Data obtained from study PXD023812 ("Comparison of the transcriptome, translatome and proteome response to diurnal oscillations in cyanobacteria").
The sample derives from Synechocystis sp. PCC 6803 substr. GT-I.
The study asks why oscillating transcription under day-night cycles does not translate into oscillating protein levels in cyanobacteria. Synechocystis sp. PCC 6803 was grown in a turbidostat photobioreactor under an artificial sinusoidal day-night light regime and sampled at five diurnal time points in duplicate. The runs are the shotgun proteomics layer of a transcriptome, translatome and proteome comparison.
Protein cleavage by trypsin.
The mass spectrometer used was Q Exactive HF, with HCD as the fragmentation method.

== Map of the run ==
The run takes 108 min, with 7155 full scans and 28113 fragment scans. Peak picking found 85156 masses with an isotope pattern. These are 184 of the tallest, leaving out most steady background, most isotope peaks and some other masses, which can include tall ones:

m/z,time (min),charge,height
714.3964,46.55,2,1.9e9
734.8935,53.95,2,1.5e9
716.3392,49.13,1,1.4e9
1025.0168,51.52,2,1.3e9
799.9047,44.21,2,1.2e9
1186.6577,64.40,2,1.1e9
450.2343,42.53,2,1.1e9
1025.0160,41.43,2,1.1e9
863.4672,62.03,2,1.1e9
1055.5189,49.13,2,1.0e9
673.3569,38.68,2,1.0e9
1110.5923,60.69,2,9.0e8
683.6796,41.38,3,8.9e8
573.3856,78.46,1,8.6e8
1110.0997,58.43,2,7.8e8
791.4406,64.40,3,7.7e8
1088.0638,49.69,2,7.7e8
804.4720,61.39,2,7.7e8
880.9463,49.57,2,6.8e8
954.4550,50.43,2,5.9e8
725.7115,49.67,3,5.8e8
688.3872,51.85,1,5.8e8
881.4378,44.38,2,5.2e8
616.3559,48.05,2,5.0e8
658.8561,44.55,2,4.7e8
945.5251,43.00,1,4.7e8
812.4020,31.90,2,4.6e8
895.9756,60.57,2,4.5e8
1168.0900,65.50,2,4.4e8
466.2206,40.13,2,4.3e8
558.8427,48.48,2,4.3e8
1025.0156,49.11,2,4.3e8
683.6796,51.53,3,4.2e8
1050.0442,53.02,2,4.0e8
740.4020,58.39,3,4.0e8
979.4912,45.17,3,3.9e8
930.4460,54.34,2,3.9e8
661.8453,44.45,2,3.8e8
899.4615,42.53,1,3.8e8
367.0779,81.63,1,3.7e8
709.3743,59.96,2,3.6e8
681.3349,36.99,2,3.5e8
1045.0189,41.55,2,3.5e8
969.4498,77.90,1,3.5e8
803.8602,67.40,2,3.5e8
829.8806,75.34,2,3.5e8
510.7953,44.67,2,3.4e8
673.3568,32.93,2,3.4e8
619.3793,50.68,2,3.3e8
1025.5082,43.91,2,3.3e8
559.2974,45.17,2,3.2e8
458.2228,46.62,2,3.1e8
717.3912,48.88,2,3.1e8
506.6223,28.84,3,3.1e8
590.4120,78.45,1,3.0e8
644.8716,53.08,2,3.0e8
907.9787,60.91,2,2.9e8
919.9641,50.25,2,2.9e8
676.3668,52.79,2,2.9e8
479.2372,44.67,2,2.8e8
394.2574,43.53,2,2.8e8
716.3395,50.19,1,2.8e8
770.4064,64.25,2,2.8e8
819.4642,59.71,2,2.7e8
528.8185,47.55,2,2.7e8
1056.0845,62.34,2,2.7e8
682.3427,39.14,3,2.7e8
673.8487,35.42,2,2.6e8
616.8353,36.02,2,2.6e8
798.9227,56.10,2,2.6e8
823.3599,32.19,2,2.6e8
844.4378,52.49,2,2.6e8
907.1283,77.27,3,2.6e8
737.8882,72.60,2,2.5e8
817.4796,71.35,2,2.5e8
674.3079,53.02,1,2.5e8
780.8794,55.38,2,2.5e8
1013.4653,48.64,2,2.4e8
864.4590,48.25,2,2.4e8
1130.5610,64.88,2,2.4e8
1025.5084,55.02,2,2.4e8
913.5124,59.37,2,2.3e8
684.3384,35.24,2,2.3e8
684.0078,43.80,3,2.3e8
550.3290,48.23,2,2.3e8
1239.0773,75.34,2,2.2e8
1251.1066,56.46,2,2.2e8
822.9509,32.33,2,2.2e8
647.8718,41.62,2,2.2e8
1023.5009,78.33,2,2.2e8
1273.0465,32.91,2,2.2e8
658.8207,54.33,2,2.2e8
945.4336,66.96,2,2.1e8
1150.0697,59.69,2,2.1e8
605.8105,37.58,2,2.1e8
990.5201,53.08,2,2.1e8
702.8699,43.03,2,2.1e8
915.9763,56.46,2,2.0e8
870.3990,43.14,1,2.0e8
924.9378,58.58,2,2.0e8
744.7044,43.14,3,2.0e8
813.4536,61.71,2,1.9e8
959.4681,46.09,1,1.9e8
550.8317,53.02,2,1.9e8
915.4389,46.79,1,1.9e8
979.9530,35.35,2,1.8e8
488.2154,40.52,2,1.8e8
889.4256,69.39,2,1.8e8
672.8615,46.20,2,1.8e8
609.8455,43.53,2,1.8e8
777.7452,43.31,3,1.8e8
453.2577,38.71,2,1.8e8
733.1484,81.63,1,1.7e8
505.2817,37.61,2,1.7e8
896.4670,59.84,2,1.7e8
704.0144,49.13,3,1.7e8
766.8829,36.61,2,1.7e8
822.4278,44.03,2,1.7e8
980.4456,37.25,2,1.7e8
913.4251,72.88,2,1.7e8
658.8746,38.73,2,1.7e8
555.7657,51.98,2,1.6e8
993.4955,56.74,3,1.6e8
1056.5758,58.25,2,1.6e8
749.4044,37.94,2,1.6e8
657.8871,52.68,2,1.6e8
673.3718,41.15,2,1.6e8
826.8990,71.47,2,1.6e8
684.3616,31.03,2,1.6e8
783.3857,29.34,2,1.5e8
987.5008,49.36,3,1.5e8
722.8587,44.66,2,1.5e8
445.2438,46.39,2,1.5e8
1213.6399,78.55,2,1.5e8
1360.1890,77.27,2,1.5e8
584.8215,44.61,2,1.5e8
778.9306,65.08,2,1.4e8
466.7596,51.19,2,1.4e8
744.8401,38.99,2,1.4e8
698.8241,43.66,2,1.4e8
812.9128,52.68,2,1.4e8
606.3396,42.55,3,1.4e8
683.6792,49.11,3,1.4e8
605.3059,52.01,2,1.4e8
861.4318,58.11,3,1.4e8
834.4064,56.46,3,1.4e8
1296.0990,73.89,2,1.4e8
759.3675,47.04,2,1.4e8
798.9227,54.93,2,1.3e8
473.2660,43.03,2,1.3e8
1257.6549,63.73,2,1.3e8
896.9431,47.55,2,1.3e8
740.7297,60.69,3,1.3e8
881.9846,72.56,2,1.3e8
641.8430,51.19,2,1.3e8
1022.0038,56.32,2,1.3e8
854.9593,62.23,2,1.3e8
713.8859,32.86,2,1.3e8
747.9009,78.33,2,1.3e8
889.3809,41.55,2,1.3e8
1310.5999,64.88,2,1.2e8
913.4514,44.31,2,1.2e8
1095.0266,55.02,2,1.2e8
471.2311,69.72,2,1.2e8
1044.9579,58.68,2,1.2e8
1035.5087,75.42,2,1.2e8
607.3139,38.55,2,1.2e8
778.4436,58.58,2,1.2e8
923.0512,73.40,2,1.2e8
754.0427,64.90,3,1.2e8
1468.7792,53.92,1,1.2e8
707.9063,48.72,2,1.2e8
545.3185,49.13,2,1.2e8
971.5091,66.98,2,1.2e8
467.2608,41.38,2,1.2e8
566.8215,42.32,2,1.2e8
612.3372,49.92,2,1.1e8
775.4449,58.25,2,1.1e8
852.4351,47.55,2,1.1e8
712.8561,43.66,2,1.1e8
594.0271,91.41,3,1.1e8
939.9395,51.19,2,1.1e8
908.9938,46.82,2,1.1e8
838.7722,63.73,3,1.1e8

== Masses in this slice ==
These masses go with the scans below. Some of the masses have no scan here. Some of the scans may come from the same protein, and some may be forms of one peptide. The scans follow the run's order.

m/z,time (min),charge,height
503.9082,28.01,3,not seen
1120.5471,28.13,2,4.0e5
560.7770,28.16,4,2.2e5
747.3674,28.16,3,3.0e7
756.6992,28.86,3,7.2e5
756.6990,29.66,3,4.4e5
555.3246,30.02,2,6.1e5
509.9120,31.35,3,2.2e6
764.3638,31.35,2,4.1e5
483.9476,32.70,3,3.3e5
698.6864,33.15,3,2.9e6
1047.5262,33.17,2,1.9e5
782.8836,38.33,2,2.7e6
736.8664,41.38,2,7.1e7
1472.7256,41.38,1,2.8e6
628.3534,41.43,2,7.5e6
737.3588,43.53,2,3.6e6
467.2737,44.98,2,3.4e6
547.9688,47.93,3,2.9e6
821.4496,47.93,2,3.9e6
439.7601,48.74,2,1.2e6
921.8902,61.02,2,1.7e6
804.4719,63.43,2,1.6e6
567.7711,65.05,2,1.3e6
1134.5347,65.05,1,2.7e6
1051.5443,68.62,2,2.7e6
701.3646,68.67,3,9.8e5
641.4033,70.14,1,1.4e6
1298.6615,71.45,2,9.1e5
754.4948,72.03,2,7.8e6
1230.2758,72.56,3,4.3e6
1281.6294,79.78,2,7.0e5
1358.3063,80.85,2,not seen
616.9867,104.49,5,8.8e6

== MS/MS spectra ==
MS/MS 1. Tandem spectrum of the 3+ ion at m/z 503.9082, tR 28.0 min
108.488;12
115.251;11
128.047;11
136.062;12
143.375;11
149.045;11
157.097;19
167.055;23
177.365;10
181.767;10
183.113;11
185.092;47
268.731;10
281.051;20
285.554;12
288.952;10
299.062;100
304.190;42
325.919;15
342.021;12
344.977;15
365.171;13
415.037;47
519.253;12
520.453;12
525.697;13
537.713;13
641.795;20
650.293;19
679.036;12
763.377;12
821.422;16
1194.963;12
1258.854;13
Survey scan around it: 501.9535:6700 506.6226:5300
Peptide call: [Gln->pyro-Glu]-QVLGNDHLMSQER - highly likely
Protein: Phycobilisome 32.1 kDa linker polypeptide, phycocyanin-associated, rod 2 (cpcC2, P73204)
Annotated peaks: y11-NH3 2+ 641.795; y5 650.293; b7-H2O 2+ 365.171; y4 519.253; y6 763.377; a2 183.113

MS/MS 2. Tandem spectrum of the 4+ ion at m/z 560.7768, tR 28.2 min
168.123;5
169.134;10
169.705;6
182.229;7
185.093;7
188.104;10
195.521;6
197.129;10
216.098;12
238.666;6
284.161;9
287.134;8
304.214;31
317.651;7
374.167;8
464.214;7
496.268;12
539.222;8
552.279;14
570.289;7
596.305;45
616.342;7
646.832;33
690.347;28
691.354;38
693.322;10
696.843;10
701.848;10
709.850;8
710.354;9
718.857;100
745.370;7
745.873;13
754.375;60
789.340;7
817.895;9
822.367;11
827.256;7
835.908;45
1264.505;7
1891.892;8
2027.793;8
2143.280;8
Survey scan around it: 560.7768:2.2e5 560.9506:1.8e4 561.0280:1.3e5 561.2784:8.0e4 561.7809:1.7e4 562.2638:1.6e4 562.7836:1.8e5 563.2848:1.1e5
Peptide call: NTASPVYAGSTAESLRGTSAGSR - highly likely
Protein: Phycobilisome 32.1 kDa linker polypeptide, phycocyanin-associated, rod 2 (cpcC2, P73204)
Annotated peaks: y15 2+ 718.857; y16 2+ 754.375; y12 2+ 596.305; y17 2+ 835.908; y13 2+ 646.832; y14 2+ 690.347; b6-H2O 552.279; b2 216.098; y10 2+ 496.268; a2 188.104; int. PV-CO 169.134; int. PV 197.129; int. SPV 284.161; y15-H2O 2+ isotope 710.354; b4 374.167; y15-H2O 2+ 709.850; b3 287.134; b6 570.289; y16-H2O 2+ 745.370; int. SP 185.093

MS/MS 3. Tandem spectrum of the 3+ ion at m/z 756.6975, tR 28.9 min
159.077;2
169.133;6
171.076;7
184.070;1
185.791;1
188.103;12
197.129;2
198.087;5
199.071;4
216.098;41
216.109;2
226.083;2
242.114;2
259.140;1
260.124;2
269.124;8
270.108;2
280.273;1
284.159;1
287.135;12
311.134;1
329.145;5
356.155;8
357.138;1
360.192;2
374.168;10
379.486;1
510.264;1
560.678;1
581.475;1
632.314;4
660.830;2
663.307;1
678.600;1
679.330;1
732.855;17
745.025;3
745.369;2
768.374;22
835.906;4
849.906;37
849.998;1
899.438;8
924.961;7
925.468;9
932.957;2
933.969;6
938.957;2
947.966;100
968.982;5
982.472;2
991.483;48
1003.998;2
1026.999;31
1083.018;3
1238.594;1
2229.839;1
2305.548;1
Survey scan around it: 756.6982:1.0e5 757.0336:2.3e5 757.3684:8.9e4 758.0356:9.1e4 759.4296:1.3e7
Peptide call: NTASPVYAGSTAESLRGTS[Formyl]AGSR - less likely / NTASPVYAGSTAESLRGTSAGS[Formyl]R - less likely / NTASPVYAGSTAESLRGT[Formyl]SAGSR - less likely
Protein: Phycobilisome 32.1 kDa linker polypeptide, phycocyanin-associated, rod 2 (cpcC2, P73204), if the peptide is right
Annotated peaks under the best match: y19 2+ 947.966; y20 2+ 991.483; b2 216.098; y17 2+ 849.906; y21 2+ 1026.999; y16 2+ 768.374; y15 2+ 732.855; b3 287.135; a2 188.103; b4 374.168; b4-H2O 356.155; b3-H2O 269.124; y18 2+ 899.438; int. PV-CO 169.133; b2-H2O 198.087; b2-NH3 199.071; int. PV 197.129; y19-H2O 2+ 938.957; int. AS 159.077; y13 2+ 660.830; b3-NH3 270.108; y20-H2O 2+ 982.472; int. TAS-H2O 242.114; int. PVY 360.192; int. TAS 260.124; y10 2+ 510.264; int. SPV 284.159; y7 663.307; b4-NH3 357.138; a3 259.140

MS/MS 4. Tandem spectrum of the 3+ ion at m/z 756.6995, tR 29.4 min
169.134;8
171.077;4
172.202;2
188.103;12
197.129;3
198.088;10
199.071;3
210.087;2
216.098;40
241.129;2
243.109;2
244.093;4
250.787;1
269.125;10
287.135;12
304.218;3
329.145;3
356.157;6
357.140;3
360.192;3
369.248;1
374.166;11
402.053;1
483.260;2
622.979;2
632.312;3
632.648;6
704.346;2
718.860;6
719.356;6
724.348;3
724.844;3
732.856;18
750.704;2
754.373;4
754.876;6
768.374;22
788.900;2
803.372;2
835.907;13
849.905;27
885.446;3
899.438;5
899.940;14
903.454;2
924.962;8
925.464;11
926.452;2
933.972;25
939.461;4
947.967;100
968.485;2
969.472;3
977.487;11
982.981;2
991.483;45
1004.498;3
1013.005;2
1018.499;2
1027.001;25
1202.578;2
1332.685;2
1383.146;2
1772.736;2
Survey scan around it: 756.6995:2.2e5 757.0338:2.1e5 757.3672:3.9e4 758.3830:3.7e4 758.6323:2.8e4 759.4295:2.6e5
Peptide call: NTASPVYAGSTAESLRGTS[Formyl]AGSR - less likely / NTASPVYAGSTAESLRGTSAGS[Formyl]R - less likely / NTASPVYAGSTAES[Formyl]LRGTSAGSR - less likely / NTASPVYAGSTAESLRGT[Formyl]SAGSR - less likely
Protein: Phycobilisome 32.1 kDa linker polypeptide, phycocyanin-associated, rod 2 (cpcC2, P73204), if the peptide is right
Annotated peaks under the best match: y19 2+ 947.967; y20 2+ 991.483; b2 216.098; y17 2+ 849.905; y21 2+ 1027.001; y16 2+ 768.374; y15 2+ 732.856; b3 287.135; a2 188.103; b4 374.166; b3-H2O 269.125; b2-H2O 198.088; int. PV-CO 169.134; b4-H2O 356.157; y18 2+ 899.438; int. S[Formyl]AG 244.093; y19-NH3 2+ 939.461; b2-NH3 199.071; b4-NH3 357.140; int. PV 197.129; y15-NH3 2+ isotope 724.844; y15-NH3 2+ 724.348; int. PVY 360.192; y14 2+ 704.346; y12-NH3 1202.578

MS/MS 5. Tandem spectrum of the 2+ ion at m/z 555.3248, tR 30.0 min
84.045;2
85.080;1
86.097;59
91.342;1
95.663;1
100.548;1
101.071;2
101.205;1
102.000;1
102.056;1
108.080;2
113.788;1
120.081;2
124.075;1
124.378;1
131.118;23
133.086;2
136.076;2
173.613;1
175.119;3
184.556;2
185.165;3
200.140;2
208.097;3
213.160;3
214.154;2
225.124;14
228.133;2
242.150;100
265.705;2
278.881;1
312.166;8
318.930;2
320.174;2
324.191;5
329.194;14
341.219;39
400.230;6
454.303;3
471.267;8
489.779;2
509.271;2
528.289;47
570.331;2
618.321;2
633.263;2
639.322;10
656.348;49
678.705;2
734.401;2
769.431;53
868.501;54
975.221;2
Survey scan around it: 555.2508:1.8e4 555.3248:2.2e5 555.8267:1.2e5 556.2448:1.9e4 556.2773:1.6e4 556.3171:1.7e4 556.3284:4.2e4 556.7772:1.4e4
Peptide call: LQVIQGAAPGR - almost certain
Protein: Phycobilisome 32.1 kDa linker polypeptide, phycocyanin-associated, rod 2 (cpcC2, P73204)
Annotated peaks: b2 242.150; imm(L/I) 86.097; y9 868.501; y8 769.431; y7 656.348; y6 528.289; b3 341.219; b2-NH3 225.124; y3 329.194; y7-NH3 639.322; y5 471.267; y3-NH3 312.166; y4 400.230; b3-NH3 324.191; b4 454.303; int. VI-CO 185.165; int. VI 213.160; y1 175.119; int. QV 228.133; imm(Q) 101.071; int. QV-CO 200.140; imm(Q-NH3) 84.045; a2 214.154

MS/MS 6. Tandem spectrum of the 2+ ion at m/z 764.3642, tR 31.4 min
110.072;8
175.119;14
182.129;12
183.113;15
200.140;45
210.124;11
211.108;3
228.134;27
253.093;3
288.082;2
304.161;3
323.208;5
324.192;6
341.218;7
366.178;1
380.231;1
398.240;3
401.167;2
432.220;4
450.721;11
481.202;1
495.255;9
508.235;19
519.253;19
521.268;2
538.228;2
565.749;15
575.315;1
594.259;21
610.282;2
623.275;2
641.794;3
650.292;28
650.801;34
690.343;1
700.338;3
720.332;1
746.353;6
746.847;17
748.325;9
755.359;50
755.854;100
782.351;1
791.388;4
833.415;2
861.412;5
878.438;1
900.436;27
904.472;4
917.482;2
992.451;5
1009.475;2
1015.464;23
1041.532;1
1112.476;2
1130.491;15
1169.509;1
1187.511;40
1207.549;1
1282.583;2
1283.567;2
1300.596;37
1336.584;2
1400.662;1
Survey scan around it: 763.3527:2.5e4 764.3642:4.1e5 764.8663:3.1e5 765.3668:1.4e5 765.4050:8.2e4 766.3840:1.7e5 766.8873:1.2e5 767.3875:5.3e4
Peptide call: QVLGN[Deamidated]DHLMSQER - almost certain
Protein: Phycobilisome 32.1 kDa linker polypeptide, phycocyanin-associated, rod 2 (cpcC2, P73204)
Annotated peaks: parent-NH3 2+ 755.854; parent-H2O 2+ 755.359; a2 200.140; y10 1187.511; y11 1300.596; y11 2+ 650.801; y5 650.292; b2 228.134; y7 900.436; y8 1015.464; y10 2+ 594.259; y8 2+ 508.235; y4 519.253; y9 1130.491; y9 2+ 565.749; y1 175.119; y7 2+ 450.721; b2-H2O 210.124; b7-NH3 748.325; b5-H2O 495.255; imm(H) 110.072; b3 341.218; y6-NH3 746.353; b3-NH3 324.192; b9-NH3 992.451; b8-NH3 861.412; b3-H2O 323.208; y3 432.220; int. DH 253.093; y11-H2O 2+ 641.794; b4 398.240; y2 304.161; y12 2+ 700.338; b2-NH3 211.108; int. GN[Deamidated]D 288.082; y11-NH3 1283.567; y9-H2O 1112.476; b6-H2O 610.282; b12-NH3 1336.584; b9 1009.475; y11-H2O 1282.583; int. LGN[Deamidated]D 401.167; y10-H2O 1169.509; b4-H2O 380.231; b11-NH3 1207.549; b8 878.438; int. DHL 366.178; int. N[Deamidated]DHL 481.202

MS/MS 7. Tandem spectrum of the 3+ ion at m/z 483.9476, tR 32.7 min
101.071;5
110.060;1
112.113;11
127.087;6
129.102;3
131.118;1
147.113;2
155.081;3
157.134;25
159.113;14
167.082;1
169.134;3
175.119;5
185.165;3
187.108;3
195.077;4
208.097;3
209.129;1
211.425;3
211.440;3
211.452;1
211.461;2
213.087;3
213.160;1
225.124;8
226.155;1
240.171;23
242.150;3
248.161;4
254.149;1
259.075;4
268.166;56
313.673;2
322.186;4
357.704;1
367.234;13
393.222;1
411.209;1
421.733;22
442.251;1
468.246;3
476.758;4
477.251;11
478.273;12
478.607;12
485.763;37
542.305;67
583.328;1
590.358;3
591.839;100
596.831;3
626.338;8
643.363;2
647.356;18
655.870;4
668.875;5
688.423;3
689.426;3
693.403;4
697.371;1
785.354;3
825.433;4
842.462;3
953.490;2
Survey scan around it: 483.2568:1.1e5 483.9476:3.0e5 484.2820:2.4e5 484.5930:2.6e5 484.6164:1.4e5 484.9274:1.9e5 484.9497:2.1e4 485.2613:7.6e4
Peptide call: [Delta:H(2)C(2)]-LQVIQGAAPGRGTR - highly likely
Protein: Phycobilisome 32.1 kDa linker polypeptide, phycocyanin-associated, rod 2 (cpcC2, P73204)
Annotated peaks: y12 2+ 591.839; y11 2+ 542.305; b2 268.166; y10 2+ 485.763; a2 240.171; y9 2+ 421.733; y13-NH3 2+ 647.356; b3 367.234; parent-NH3 3+ isotope 478.607; parent-NH3 3+ 478.273; y10-NH3 2+ 477.251; a1 112.113; y6-NH3 626.338; int. PG-CO 127.087; y1 175.119; imm(Q) 101.071; y13 2+ 655.870; y9-NH3 825.433; y6 2+ 322.186; y10-H2O 2+ 476.758; int. VI-CO 185.165; int. PG 155.081; int. IQ 242.150; y9 842.462; y6-NH3 2+ 313.673; y10-NH3 953.490; y6 643.363; y12-NH3 2+ 583.328; y8 2+ 393.222; int. VI 213.160; y7-NH3 697.371; y7 2+ 357.704

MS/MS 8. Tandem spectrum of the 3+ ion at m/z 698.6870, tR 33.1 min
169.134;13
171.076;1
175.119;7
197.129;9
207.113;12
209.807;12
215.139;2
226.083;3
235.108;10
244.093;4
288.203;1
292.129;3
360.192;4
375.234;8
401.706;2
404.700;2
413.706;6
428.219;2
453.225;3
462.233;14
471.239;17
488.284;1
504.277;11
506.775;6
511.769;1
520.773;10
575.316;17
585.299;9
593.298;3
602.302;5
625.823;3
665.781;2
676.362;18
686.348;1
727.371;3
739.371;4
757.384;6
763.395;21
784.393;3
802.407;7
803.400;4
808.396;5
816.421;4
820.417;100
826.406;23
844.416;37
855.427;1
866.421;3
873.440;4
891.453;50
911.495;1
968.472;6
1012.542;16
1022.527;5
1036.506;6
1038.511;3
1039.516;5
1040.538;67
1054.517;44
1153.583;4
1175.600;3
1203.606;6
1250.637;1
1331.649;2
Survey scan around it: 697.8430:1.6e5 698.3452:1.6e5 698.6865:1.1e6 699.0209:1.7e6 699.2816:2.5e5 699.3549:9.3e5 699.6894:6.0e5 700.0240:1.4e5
Peptide call: ELARN[Deamidated]TASPVYAGSTAESLR - highly likely
Protein: Phycobilisome 32.1 kDa linker polypeptide, phycocyanin-associated, rod 2 (cpcC2, P73204)
Annotated peaks: y8 820.417; b10 1040.538; y9 891.453; y10 1054.517; b8 844.416; b8-H2O 826.406; y7 763.395; y6 676.362; y5 575.316; b9 2+ 471.239; a10 1012.542; b9-H2O 2+ 462.233; int. PV-CO 169.134; int. YA-CO 207.113; y4 504.277; int. YA 235.108; b10 2+ 520.773; b5 585.299; int. PV 197.129; y3 375.234; y1 175.119; y8-H2O 802.407; b8-H2O 2+ 413.706; b7 757.384; y10-H2O 1036.506; b11 1203.606; b11 2+ 602.302; b10-H2O 1022.527; y11 1153.583; y9-H2O 873.440; a8 816.421; int. PVY 360.192; b7-H2O 739.371; int. YAG 292.129; b11-H2O 2+ 593.298; a11 1175.600; y12 2+ 625.823; b13 1331.649; y8-H2O 2+ 401.706; a2 215.139; b6 686.348; y12 1250.637; b10-H2O 2+ 511.769; y2 288.203

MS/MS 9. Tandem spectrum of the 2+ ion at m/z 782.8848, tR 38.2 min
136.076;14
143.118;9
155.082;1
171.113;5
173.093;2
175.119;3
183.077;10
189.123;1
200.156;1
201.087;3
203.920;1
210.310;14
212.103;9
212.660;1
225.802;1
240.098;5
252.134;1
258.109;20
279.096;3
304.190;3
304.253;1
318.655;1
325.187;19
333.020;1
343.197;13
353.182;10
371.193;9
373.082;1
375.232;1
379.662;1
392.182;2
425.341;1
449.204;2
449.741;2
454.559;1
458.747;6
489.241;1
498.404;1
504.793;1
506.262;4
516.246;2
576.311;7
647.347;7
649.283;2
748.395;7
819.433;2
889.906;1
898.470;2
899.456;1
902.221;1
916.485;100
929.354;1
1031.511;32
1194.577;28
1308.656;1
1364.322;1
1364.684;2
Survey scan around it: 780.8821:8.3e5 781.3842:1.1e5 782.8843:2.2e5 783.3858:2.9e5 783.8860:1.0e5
Peptide call: EAGLYDPATASNSLR - almost certain
Protein: Phosphoenolpyruvate carboxylase (ppc, P74299)
Annotated peaks: y9 916.485; y10 1031.511; y11 1194.577; b3 258.109; imm(Y) 136.076; a4 343.197; b4-H2O 353.182; b2-H2O 183.077; b4 371.193; int. GL-CO 143.118; y7 748.395; y6 647.347; y5 576.311; y9 2+ 458.747; int. GL 171.113; b3-H2O 240.098; int. YD 279.096; b2 201.087; y1 175.119; y9-H2O 2+ 449.741; a2 173.093; y9-H2O 898.470; y8 819.433; int. GLYD 449.204; y13 1364.684; b6 649.283; b5-H2O 516.246; int. LYD 392.182; y9-NH3 899.456; y3 375.232

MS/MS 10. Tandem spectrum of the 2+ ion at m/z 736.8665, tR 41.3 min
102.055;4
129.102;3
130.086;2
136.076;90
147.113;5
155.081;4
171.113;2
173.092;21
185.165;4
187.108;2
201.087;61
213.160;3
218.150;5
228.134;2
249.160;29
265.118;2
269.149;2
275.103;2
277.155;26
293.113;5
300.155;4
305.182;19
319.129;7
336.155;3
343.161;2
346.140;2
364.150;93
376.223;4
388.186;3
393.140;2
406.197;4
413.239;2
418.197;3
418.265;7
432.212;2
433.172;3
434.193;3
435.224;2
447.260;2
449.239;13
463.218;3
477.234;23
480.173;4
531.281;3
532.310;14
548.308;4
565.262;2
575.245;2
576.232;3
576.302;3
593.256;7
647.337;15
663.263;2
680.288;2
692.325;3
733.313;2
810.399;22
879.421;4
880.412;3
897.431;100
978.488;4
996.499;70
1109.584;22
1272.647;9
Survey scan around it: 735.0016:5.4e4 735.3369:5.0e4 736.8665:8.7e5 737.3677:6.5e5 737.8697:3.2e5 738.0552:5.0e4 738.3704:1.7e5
Peptide call: AEYLVSYDNLSAK - almost certain
Protein: Phycobilisome 32.1 kDa linker polypeptide, phycocyanin-associated, rod 2 (cpcC2, P73204)
Annotated peaks: y8 897.431; b3 364.150; imm(Y) 136.076; y9 996.499; b2 201.087; int. YL-CO 249.160; int. YL 277.155; b4 477.234; y7 810.399; y10 1109.584; a2 173.092; y3 305.182; y6 647.337; y5 532.310; a4 449.239; y11 1272.647; y4 418.265; y2 218.150; y1 147.113; int. EY 293.113; int. YLV 376.223; int. LV-CO 185.165; int. EYL 406.197; y8-H2O 879.421; imm(E) 102.055; y9-H2O 978.488; a5 548.308; int. SYDN 480.173; int. EYL-H2O 388.186; b5 576.302; y1-H2O 129.102; y8-NH3 880.412; int. LV 213.160; a3 336.155; int. EY-CO 265.118; int. YDN 393.140; int. VS 187.108; b3-H2O 346.140; int. NL 228.134; int. DNL 343.161; y1-NH3 130.086; int. EY-H2O 275.103

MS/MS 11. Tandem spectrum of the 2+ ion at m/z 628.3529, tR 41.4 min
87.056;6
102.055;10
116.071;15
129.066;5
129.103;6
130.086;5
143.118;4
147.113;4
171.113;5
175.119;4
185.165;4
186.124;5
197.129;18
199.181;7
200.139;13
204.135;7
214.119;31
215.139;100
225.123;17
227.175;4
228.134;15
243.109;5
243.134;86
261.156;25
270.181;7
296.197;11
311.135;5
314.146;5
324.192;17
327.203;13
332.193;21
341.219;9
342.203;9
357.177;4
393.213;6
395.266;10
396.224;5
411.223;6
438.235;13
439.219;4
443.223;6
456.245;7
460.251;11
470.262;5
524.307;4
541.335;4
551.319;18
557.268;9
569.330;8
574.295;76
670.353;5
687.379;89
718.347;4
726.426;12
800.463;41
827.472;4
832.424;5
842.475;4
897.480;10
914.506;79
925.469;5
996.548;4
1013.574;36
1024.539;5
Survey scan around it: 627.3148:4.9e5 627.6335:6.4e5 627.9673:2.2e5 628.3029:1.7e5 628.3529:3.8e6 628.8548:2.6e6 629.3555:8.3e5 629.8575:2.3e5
Peptide call: ELVNLINQAGGK - almost certain
Protein: Acetylglutamate kinase (argB, P73326)
Annotated peaks: a2 215.139; y7 687.379; b2 243.134; y9 914.506; y6 574.295; y8 800.463; y10 1013.574; int. VN 214.119; y3 261.156; y4 332.193; b5-H2O 551.319; b2-H2O 225.123; b3-H2O 324.192; int. NL 228.134; b4-H2O 438.235; int. LVN 327.203; int. NL-CO 200.139; y5 460.251; y9-NH3 897.480; a1 102.055; b3 342.203; y6-NH3 557.268; int. NLI 341.219; b5 569.330; b4 456.245; int. LI-CO 199.181; y2 204.135; y1-H2O 129.103; imm(N) 87.056; y5-NH3 443.223; int. NQ 243.109; int. AG 129.066; y1-NH3 130.086; y2-H2O 186.124; y7-NH3 670.353; int. NQA 314.146; a5 541.335; y10-NH3 996.548; b4-NH3 439.219; int. LI 227.175; y1 147.113

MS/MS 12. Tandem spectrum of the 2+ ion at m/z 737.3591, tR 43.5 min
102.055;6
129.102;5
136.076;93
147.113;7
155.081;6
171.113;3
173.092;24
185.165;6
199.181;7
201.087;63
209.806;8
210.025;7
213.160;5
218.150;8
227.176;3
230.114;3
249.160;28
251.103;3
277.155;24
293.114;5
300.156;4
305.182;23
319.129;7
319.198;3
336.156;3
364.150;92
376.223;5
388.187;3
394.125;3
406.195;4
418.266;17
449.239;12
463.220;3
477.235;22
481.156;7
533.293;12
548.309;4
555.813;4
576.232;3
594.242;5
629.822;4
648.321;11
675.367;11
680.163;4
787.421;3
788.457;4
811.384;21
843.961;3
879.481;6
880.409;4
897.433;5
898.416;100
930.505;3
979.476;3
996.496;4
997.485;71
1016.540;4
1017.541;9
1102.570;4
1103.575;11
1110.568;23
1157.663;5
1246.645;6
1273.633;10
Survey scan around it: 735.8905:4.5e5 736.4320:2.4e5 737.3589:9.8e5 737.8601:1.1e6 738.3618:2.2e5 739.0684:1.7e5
Relative to scan 10, the neutral mass is about 0.99 Da heavier. The peaks in common include scan 10's b2, b3, b4, y1, y2, y3 and y4. Shifted by that mass: that scan's y5 to 533.293, y6 to 648.321, y7 to 811.384, y8 to 898.416, y9 to 997.485.
Peptide call: AEYLVSYDN[Deamidated]LSAK - almost certain
Protein: Phycobilisome 32.1 kDa linker polypeptide, phycocyanin-associated, rod 2 (cpcC2, P73204)
Annotated peaks: y8 898.416; imm(Y) 136.076; b3 364.150; y9 997.485; b2 201.087; int. YL-CO 249.160; int. YL 277.155; a2 173.092; y3 305.182; y10 1110.568; b4 477.235; y7 811.384; y4 418.266; a4 449.239; y5 533.293; y6 648.321; y11 1273.633; y2 218.150; int. SYDN[Deamidated] 481.156; y1 147.113; int. LV-CO 185.165; imm(E) 102.055; int. LV 213.160; int. EY 293.114; y1-H2O 129.102; int. YLV 376.223; y7 2+ 406.195; y8-H2O 880.409; y9-H2O 979.476; int. SY 251.103; int. YDN[Deamidated] 394.125; a3 336.156

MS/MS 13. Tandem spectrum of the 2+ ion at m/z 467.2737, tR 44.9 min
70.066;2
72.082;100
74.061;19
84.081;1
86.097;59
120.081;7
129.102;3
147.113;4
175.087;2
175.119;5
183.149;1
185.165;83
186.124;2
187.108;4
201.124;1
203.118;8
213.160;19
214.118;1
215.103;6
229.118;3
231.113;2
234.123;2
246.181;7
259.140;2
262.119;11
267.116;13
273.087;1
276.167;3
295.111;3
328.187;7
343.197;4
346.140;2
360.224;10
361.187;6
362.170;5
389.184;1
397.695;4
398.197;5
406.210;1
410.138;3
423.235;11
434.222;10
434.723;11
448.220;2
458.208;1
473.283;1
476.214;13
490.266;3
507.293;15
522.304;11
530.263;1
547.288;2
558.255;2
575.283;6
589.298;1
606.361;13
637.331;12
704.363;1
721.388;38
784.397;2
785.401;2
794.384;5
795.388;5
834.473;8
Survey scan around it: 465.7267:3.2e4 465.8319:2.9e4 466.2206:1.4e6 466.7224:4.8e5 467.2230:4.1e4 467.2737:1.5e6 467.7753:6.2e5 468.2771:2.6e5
Peptide call: VLDVFNVK - almost certain
Protein: Sll0172 protein (sll0172, Q55558)
Annotated peaks: imm(V) 72.082; a2 185.165; imm(L/I) 86.097; y6 721.388; b2 213.160; y4 507.293; int. DVFN 476.214; y5 606.361; int. FN 262.119; y3 360.224; y7 834.473; imm(F) 120.081; y2 246.181; b3 328.187; int. VFN 361.187; int. DV 215.103; int. DVF 362.170; y3-NH3 343.197; y1 147.113; int. DV-CO 187.108; int. LD 229.118; y1-H2O 129.102; y4-NH3 490.266; int. NV-CO 186.124; int. FN-CO 234.123; y6-NH3 704.363; int. LD-CO 201.124; imm(K-NH3) 84.081; int. NV 214.118
Apparently also in the isolation window: M[Oxidation]FDVFTR, charge 2, m/z 466.22; its peaks: y1 175.119; y2 276.167; b2 295.111; b3 410.138; y3 423.235; y4 522.304; y5 637.331; y6 784.397

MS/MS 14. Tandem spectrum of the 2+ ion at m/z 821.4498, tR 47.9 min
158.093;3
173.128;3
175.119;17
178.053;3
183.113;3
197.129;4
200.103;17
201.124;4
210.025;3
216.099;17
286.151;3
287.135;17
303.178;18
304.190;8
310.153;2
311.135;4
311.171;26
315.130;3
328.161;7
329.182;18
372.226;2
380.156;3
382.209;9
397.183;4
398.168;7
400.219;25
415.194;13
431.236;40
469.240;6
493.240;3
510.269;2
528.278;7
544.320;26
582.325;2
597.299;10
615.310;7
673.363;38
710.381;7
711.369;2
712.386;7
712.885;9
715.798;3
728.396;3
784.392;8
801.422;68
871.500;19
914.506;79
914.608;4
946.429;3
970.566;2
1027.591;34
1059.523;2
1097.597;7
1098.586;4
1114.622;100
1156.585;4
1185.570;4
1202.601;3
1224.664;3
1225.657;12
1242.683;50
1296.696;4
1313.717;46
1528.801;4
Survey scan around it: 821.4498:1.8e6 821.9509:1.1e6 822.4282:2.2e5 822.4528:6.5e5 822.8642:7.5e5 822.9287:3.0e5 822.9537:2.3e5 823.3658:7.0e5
Peptide call: ISQAQSLLQEIQQR - almost certain
Protein: Sll0162 protein (sll0162, Q55564)
Annotated peaks: y9 1114.622; y7 914.506; y6 801.422; y10 1242.683; y11 1313.717; y3 431.236; y5 673.363; y8 1027.591; y4 544.320; b3-H2O 311.171; b4 400.219; b3 329.182; y2 303.178; int. QA 200.103; y1 175.119; int. SQA 287.135; int. SQ 216.099; int. SQAQ 415.194; y10-NH3 1225.657; b6-H2O 597.299; b4-H2O 382.209; y12-NH3 2+ 712.885; y6-NH3 784.392; b7-H2O 710.381; int. QAQ 328.161; b5 528.278; y12-H2O 2+ 712.386; b6 615.310; y9-NH3 1097.597; y11-NH3 1296.696; y13 1528.801; b2 201.124; b10 1098.586; a2 173.128; y2-NH3 286.151; y10-H2O 1224.664; b7 728.396; b2-H2O 183.113; y1-NH3 158.093; b5-H2O 510.269; b7-NH3 711.369; a4 372.226

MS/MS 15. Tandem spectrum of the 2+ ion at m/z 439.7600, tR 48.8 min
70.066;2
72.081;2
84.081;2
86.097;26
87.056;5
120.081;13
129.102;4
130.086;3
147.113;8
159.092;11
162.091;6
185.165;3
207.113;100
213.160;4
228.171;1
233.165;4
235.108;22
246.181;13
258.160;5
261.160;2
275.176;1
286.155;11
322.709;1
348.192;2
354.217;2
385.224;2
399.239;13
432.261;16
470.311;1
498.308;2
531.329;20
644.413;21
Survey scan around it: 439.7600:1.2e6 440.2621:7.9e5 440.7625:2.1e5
Peptide call: SFIVWVK - almost certain
Protein: Ycf54-like protein (slr1780, P72777)
Annotated peaks: a2 207.113; imm(L/I) 86.097; b2 235.108; y5 644.413; y4 531.329; y3 432.261; int. IVW 399.239; y2 246.181; imm(F) 120.081; int. VW 286.155; imm(W) 159.092; y1 147.113; int. VW-CO 258.160; int. FI-CO 233.165; int. IV 213.160; y1-H2O 129.102; int. IV-CO 185.165; y1-NH3 130.086; int. IVWV 498.308; b3 348.192; imm(V) 72.081; int. FI 261.160; imm(K-NH3) 84.081; int. VWV 385.224; y5 2+ 322.709; y2-H2O 228.171

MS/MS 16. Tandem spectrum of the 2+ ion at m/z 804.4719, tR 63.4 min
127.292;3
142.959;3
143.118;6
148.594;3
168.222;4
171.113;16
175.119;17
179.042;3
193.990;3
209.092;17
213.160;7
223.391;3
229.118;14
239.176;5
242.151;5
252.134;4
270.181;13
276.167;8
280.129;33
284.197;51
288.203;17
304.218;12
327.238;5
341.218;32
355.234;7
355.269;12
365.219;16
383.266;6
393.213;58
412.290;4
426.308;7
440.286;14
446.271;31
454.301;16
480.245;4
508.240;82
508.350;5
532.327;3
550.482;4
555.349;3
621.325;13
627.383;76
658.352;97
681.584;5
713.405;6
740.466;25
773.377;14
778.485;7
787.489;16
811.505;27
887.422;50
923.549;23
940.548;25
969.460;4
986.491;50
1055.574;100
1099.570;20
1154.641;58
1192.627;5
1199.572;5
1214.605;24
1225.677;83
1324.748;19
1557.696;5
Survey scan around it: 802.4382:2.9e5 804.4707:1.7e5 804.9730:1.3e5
Peptide call: LGIVAVDEAIPLELR - almost certain
Protein: Phycobilisome 32.1 kDa linker polypeptide, phycocyanin-associated, rod 2 (cpcC2, P73204)
Annotated peaks: y9 1055.574; y11 1225.677; y5 627.383; y10 1154.641; b3 284.197; int. GIVA 341.218; y7 811.505; y8 940.548; y6 740.466; y12 1324.748; y2 288.203; y1 175.119; b2 171.113; b5 454.301; int. GIV 270.181; a4 355.269; int. IV 213.160; a5 426.308; b4 383.266; a2 143.118

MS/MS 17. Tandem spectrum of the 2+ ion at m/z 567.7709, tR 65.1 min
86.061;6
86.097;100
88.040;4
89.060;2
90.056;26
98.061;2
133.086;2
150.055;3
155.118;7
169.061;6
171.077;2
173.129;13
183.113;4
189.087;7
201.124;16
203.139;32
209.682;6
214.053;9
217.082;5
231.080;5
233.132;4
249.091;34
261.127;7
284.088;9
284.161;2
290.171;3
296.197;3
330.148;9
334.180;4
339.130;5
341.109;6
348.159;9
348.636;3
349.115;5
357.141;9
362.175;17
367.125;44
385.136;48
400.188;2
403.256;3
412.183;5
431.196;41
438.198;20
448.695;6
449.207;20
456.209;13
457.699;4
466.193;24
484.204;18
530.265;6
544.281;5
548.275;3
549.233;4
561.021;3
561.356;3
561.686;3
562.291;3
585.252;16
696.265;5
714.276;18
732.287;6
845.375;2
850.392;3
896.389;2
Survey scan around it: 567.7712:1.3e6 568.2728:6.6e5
Peptide call: [Gln->pyro-Glu]-QGDTVTM[Oxidation]ISLA - almost certain
Protein: Phycobilisome 32.1 kDa linker polypeptide, phycocyanin-associated, rod 2 (cpcC2, P73204)
Annotated peaks: imm(L/I) 86.097; b4 385.136; b4-H2O 367.125; int. TM[Oxidation] 249.091; y2 203.139; y1 90.056; b5-H2O 466.193; int. TVTM[Oxidation] 449.207; b7-H2O 714.276; b5 484.204; int. TM[Oxidation]I 362.175; int. TV 201.124; b6 585.252; a5 456.209; int. TV-CO 173.129; int. VTM[Oxidation] 348.159; int. VTM[Oxidation]-H2O 330.148; b3 284.088; a4 357.141; int. M[Oxidation]I 261.127; int. DT-CO 189.087; b2 169.061; b7 732.287; int. DT 217.082; int. TM[Oxidation]-H2O 231.080; int. M[Oxidation]I-CO 233.132; int. TV-H2O 183.113; imm(D) 88.040; y4 403.256; y3 290.171; b8 845.375

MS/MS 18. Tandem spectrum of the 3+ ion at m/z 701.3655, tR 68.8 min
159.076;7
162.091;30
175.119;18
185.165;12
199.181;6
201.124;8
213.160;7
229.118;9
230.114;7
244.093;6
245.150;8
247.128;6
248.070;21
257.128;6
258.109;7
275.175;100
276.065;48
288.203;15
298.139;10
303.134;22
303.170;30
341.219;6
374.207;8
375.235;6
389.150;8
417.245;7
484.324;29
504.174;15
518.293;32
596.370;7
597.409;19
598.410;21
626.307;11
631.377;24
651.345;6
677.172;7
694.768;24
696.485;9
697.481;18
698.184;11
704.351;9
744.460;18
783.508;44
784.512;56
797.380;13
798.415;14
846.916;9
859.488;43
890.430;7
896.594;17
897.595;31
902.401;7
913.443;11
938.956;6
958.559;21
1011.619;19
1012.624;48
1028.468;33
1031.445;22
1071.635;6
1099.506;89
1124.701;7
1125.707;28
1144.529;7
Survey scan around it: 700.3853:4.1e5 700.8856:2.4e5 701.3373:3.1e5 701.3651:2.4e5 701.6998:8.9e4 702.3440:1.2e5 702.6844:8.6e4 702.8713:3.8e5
Peptide call: VLQSEC[Carbamidomethyl]GQELVDLLTELR - almost certain
Protein: Phosphoenolpyruvate carboxylase (ppc, P74299)
Annotated peaks: y7 859.488; y4 518.293; y5 631.377; b9 1031.445; y8 958.559; y6 744.460; y1 175.119; y2 288.203; a2 185.165; y3 417.245; b10 1144.529; b8 902.401; b2 213.160; b3 341.219; y9 1071.635

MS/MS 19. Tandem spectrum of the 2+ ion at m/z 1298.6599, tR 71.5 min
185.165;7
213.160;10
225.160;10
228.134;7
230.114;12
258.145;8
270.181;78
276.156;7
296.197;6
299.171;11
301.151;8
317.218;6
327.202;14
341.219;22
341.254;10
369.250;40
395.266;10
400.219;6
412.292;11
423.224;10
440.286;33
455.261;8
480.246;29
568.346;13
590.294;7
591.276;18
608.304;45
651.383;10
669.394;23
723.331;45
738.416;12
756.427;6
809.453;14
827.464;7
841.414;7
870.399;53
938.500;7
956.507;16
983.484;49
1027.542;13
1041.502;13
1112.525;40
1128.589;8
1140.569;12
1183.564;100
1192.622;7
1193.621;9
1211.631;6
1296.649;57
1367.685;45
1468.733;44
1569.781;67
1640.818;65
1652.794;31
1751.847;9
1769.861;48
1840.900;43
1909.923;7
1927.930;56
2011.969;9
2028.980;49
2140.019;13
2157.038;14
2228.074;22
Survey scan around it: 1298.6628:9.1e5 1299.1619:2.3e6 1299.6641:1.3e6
Peptide call: GVIVAQTSAEATTAIAELFDQGFEK - almost certain
Protein: Phosphoribosylamine--glycine ligase (purD, P74232)
Annotated peaks: y10 1183.564; b3 270.181; y14 1569.781; y15 1640.818; y11 1296.649; y18 1927.930; y7 870.399; y8 983.484; y19 2028.980; y16 1769.861; y5 608.304; y12 1367.685; y6 723.331; y13 1468.733; y17 1840.900; y9 1112.525; b4 369.250; b5 440.286; y4 480.246; b7 669.394; y21 2228.074; y5-NH3 591.276; b10 956.507; b9-H2O 809.453; y20 2157.038; b6 568.346; y20-NH3 2140.019; b11 1027.542; int. QT 230.114; b8-H2O 738.416; int. VAQ 299.171; a5 412.292; y3 423.224; int. VI 213.160; b7-H2O 651.383; a4 341.254; y16-H2O 1751.847; y2-H2O 258.145; int. AQT 301.151; b12 1128.589; y5-H2O 590.294; int. VI-CO 185.165; y18-H2O 1909.923; b9 827.464; b10-H2O 938.500; y2 276.156; b13-H2O 1211.631; int. VAQT 400.219; b8 756.427

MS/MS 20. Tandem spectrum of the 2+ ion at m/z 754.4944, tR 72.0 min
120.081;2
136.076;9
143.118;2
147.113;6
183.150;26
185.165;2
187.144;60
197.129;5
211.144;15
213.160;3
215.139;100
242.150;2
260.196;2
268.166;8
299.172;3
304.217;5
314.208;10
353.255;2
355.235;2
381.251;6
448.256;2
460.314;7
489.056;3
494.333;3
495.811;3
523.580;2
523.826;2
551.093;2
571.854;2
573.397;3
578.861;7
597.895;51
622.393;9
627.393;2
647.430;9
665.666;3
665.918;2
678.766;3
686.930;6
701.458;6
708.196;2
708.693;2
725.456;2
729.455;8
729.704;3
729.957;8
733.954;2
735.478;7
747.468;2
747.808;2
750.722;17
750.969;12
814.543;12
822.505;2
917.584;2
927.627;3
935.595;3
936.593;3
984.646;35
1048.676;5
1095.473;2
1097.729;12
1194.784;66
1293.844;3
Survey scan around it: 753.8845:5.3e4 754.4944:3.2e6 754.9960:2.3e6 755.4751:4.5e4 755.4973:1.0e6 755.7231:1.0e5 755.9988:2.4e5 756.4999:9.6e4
Peptide call: TIVPLGLLQISLLK - almost certain
Protein: Phosphoenolpyruvate carboxylase (ppc, P74299)
Annotated peaks: b2 215.139; y11 1194.784; a2 187.144; y11 2+ 597.895; y9 984.646; int. PL-CO 183.150; int. PL 211.144; y7 814.543; y10 1097.729; b3 314.208; y12 2+ 647.430; int. PLGLLQ 622.393; int. PLG 268.166; y4 460.314; y6 701.458; int. PLGL 381.251; y1 147.113; b10 1048.676; b2-H2O 197.129; int. PLGLL 494.333; int. IV 213.160; y12 1293.844; b9 isotope 936.593; y8 927.627; y5 573.397; b9 935.595; y2 260.196; b9-H2O 917.584; int. IV-CO 185.165; int. LQ 242.150; int. LLQ 355.235

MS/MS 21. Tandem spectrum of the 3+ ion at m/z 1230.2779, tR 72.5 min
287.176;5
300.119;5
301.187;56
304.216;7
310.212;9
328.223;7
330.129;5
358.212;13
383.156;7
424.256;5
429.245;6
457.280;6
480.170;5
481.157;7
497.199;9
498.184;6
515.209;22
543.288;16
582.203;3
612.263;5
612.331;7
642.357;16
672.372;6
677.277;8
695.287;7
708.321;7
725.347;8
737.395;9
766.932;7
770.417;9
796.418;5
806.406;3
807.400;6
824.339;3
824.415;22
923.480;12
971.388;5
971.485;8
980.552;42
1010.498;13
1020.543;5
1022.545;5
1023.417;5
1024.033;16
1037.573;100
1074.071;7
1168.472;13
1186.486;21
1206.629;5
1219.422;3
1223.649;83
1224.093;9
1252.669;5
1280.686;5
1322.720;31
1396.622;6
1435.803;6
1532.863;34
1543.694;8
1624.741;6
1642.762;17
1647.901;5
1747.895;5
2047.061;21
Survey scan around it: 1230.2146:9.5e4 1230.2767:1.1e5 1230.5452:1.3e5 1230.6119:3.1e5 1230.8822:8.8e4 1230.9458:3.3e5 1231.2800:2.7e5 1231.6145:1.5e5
Peptide call: YSDDTIFESGAPIFVPDSTNPIVWGPLQVNQPGK - almost certain
Protein: Sll0172 protein (sll0172, Q55558)
Annotated peaks: y10 1037.573; y11 1223.649; y3 301.187; y9 980.552; y14 1532.863; y12 1322.720; int. PDSTN 515.209; b11 1186.486; y19 2047.061; b15 1642.762; y19 2+ 1024.033; y5 543.288; y6 642.357; b11-H2O 1168.472; int. PIF 358.212; y7 770.417; int. PIV 310.212; b6-H2O 677.277; b14 1543.694; b4 481.157; y11 2+ 612.331; y14 2+ 766.932; b6 695.287; int. PIFV 457.280; y13 1435.803; y4 429.245; b13 1396.622; b15-H2O 1624.741; int. PDS 300.119; y11-NH3 1206.629; int. NPIV 424.256; y10-NH3 1020.543; int. PDSTNP 612.263; b5 582.203; b7-H2O 824.339

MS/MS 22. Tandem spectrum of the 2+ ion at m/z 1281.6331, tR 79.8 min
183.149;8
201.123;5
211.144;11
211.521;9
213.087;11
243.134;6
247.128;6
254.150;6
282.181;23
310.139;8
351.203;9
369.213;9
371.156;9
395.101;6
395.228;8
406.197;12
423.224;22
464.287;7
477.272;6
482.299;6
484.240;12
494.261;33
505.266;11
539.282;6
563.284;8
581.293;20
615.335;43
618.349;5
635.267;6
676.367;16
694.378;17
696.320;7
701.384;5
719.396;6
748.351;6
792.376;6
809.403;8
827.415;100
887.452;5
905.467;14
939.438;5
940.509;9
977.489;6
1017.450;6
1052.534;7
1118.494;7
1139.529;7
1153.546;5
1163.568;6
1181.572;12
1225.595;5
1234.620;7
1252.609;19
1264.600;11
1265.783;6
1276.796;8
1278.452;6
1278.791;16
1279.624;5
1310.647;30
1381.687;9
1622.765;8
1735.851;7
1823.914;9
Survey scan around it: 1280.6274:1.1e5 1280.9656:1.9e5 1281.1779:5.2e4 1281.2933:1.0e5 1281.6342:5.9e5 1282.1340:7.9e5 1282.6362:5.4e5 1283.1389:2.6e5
Peptide call: LEYVLTGEFEAPSDAIPDPLASLD - almost certain
Protein: Ycf54-like protein (slr1780, P72777)
Annotated peaks: y8 827.415; y6 615.335; int. PDPLA 494.261; y13 1310.647; int. AIP 282.181; int. IPDP 423.224; int. PSDAIP 581.293; b11 1252.609; b8 905.467; int. PSDAI 484.240; b3 406.197; b10 1181.572; int. IP 211.144; int. PD 213.087; b4 505.266; int. APSD 371.156; int. PLAS 369.213; y14 1381.687; int. IP-CO 183.149; y8-H2O 809.403; int. PDP 310.139; b15 1622.765; b9 1052.534; b16 1735.851; int. PLASL 482.299; y2 247.128; b10-H2O 1163.568; b2 243.134; b6 719.396; a4 477.272; b5 618.349; b6-H2O 701.384; b8-H2O 887.452; int. SL 201.123

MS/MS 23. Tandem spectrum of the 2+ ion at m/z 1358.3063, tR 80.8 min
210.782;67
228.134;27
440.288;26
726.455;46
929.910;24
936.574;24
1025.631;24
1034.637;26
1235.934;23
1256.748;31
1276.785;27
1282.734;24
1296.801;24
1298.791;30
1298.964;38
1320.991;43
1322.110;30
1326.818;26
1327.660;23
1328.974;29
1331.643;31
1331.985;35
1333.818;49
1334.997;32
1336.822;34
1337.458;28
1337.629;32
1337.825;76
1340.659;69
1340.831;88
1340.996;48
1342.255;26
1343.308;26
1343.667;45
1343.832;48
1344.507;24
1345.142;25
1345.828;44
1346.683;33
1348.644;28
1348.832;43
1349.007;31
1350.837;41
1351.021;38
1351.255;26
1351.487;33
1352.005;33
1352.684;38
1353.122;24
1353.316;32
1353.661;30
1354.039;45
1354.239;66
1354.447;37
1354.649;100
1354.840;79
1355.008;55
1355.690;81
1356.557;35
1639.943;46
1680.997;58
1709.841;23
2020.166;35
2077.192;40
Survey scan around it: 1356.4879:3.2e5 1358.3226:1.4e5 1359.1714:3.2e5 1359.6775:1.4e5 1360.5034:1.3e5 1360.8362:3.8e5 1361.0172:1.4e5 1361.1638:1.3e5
Peptide call: INLVVVGPELPLTLGLTDQLQALGIK selected as M+1 - about even
Protein: Phosphoribosylamine--glycine ligase (purD, P74232), if the peptide is right
Annotated peaks: y16 1680.997; b13 1345.828; y20 2077.192; y19 2020.166; b2 228.134; b4 440.288; b10 1034.637

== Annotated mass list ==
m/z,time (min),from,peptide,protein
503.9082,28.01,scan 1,[Gln->pyro-Glu]-QVLGNDHLMSQER,cpcC2
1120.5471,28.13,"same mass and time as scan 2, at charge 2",NTASPVYAGSTAESLRGTSAGSR,cpcC2
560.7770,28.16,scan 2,NTASPVYAGSTAESLRGTSAGSR,cpcC2
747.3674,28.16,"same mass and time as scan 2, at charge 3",NTASPVYAGSTAESLRGTSAGSR,cpcC2
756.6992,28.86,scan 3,NTASPVYAGSTAESLRGTS[Formyl]AGSR (only a guess),"cpcC2, if the peptide is right"
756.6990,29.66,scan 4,NTASPVYAGSTAESLRGTS[Formyl]AGSR (only a guess),"cpcC2, if the peptide is right"
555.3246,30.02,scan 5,LQVIQGAAPGR,cpcC2
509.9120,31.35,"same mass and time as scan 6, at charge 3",QVLGN[Deamidated]DHLMSQER,cpcC2
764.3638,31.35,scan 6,QVLGN[Deamidated]DHLMSQER,cpcC2
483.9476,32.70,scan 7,[Delta:H(2)C(2)]-LQVIQGAAPGRGTR,cpcC2
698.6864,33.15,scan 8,ELARN[Deamidated]TASPVYAGSTAESLR,cpcC2
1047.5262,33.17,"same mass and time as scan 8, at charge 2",ELARN[Deamidated]TASPVYAGSTAESLR,cpcC2
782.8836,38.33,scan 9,EAGLYDPATASNSLR,ppc
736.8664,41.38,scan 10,AEYLVSYDNLSAK,cpcC2
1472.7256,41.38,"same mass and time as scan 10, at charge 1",AEYLVSYDNLSAK,cpcC2
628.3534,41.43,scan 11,ELVNLINQAGGK,argB
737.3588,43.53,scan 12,AEYLVSYDN[Deamidated]LSAK,cpcC2
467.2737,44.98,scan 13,VLDVFNVK,Sll0172 protein (Q55558)
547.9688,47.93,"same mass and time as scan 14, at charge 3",ISQAQSLLQEIQQR,Sll0162 protein (Q55564)
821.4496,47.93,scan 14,ISQAQSLLQEIQQR,Sll0162 protein (Q55564)
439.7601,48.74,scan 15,SFIVWVK,slr1780
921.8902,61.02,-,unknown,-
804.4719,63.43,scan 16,LGIVAVDEAIPLELR,cpcC2
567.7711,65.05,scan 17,[Gln->pyro-Glu]-QGDTVTM[Oxidation]ISLA,cpcC2
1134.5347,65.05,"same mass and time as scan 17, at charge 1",[Gln->pyro-Glu]-QGDTVTM[Oxidation]ISLA,cpcC2
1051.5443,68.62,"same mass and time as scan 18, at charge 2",VLQSEC[Carbamidomethyl]GQELVDLLTELR,ppc
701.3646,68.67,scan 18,VLQSEC[Carbamidomethyl]GQELVDLLTELR,ppc
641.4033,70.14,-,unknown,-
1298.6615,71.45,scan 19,GVIVAQTSAEATTAIAELFDQGFEK,purD
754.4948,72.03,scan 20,TIVPLGLLQISLLK,ppc
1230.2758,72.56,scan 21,YSDDTIFESGAPIFVPDSTNPIVWGPLQVNQPGK,Sll0172 protein (Q55558)
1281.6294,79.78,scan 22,LEYVLTGEFEAPSDAIPDPLASLD,slr1780
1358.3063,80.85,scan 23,INLVVVGPELPLTLGLTDQLQALGIK selected as M+1 (uncertain),"purD, if the peptide is right"
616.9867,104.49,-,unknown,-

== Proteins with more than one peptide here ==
- Scans 1, 2, 5, 6, 7, 8, 10, 12, 16 and 17: 8 peptides of Phycobilisome 32.1 kDa linker polypeptide, phycocyanin-associated, rod 2 (cpcC2, P73204). These scans cover residues 10-24, 42-54, 193-219, 225-238, 244-256 and 263-273 of its 273 residues. Scans 3 and 4 may belong here too.
- Scans 9, 18 and 20: 3 peptides of Phosphoenolpyruvate carboxylase (ppc, P74299). These scans cover residues 43-60, 591-605 and 978-991 of its 1034 residues.
- Scans 13 and 21: 2 peptides of Sll0172 protein (sll0172, Q55558). These scans cover residues 87-128 of its 152 residues.
- Scans 15 and 22: 2 peptides of Ycf54-like protein (slr1780, P72777). These scans cover residues 101-107 and 110-133 of its 133 residues.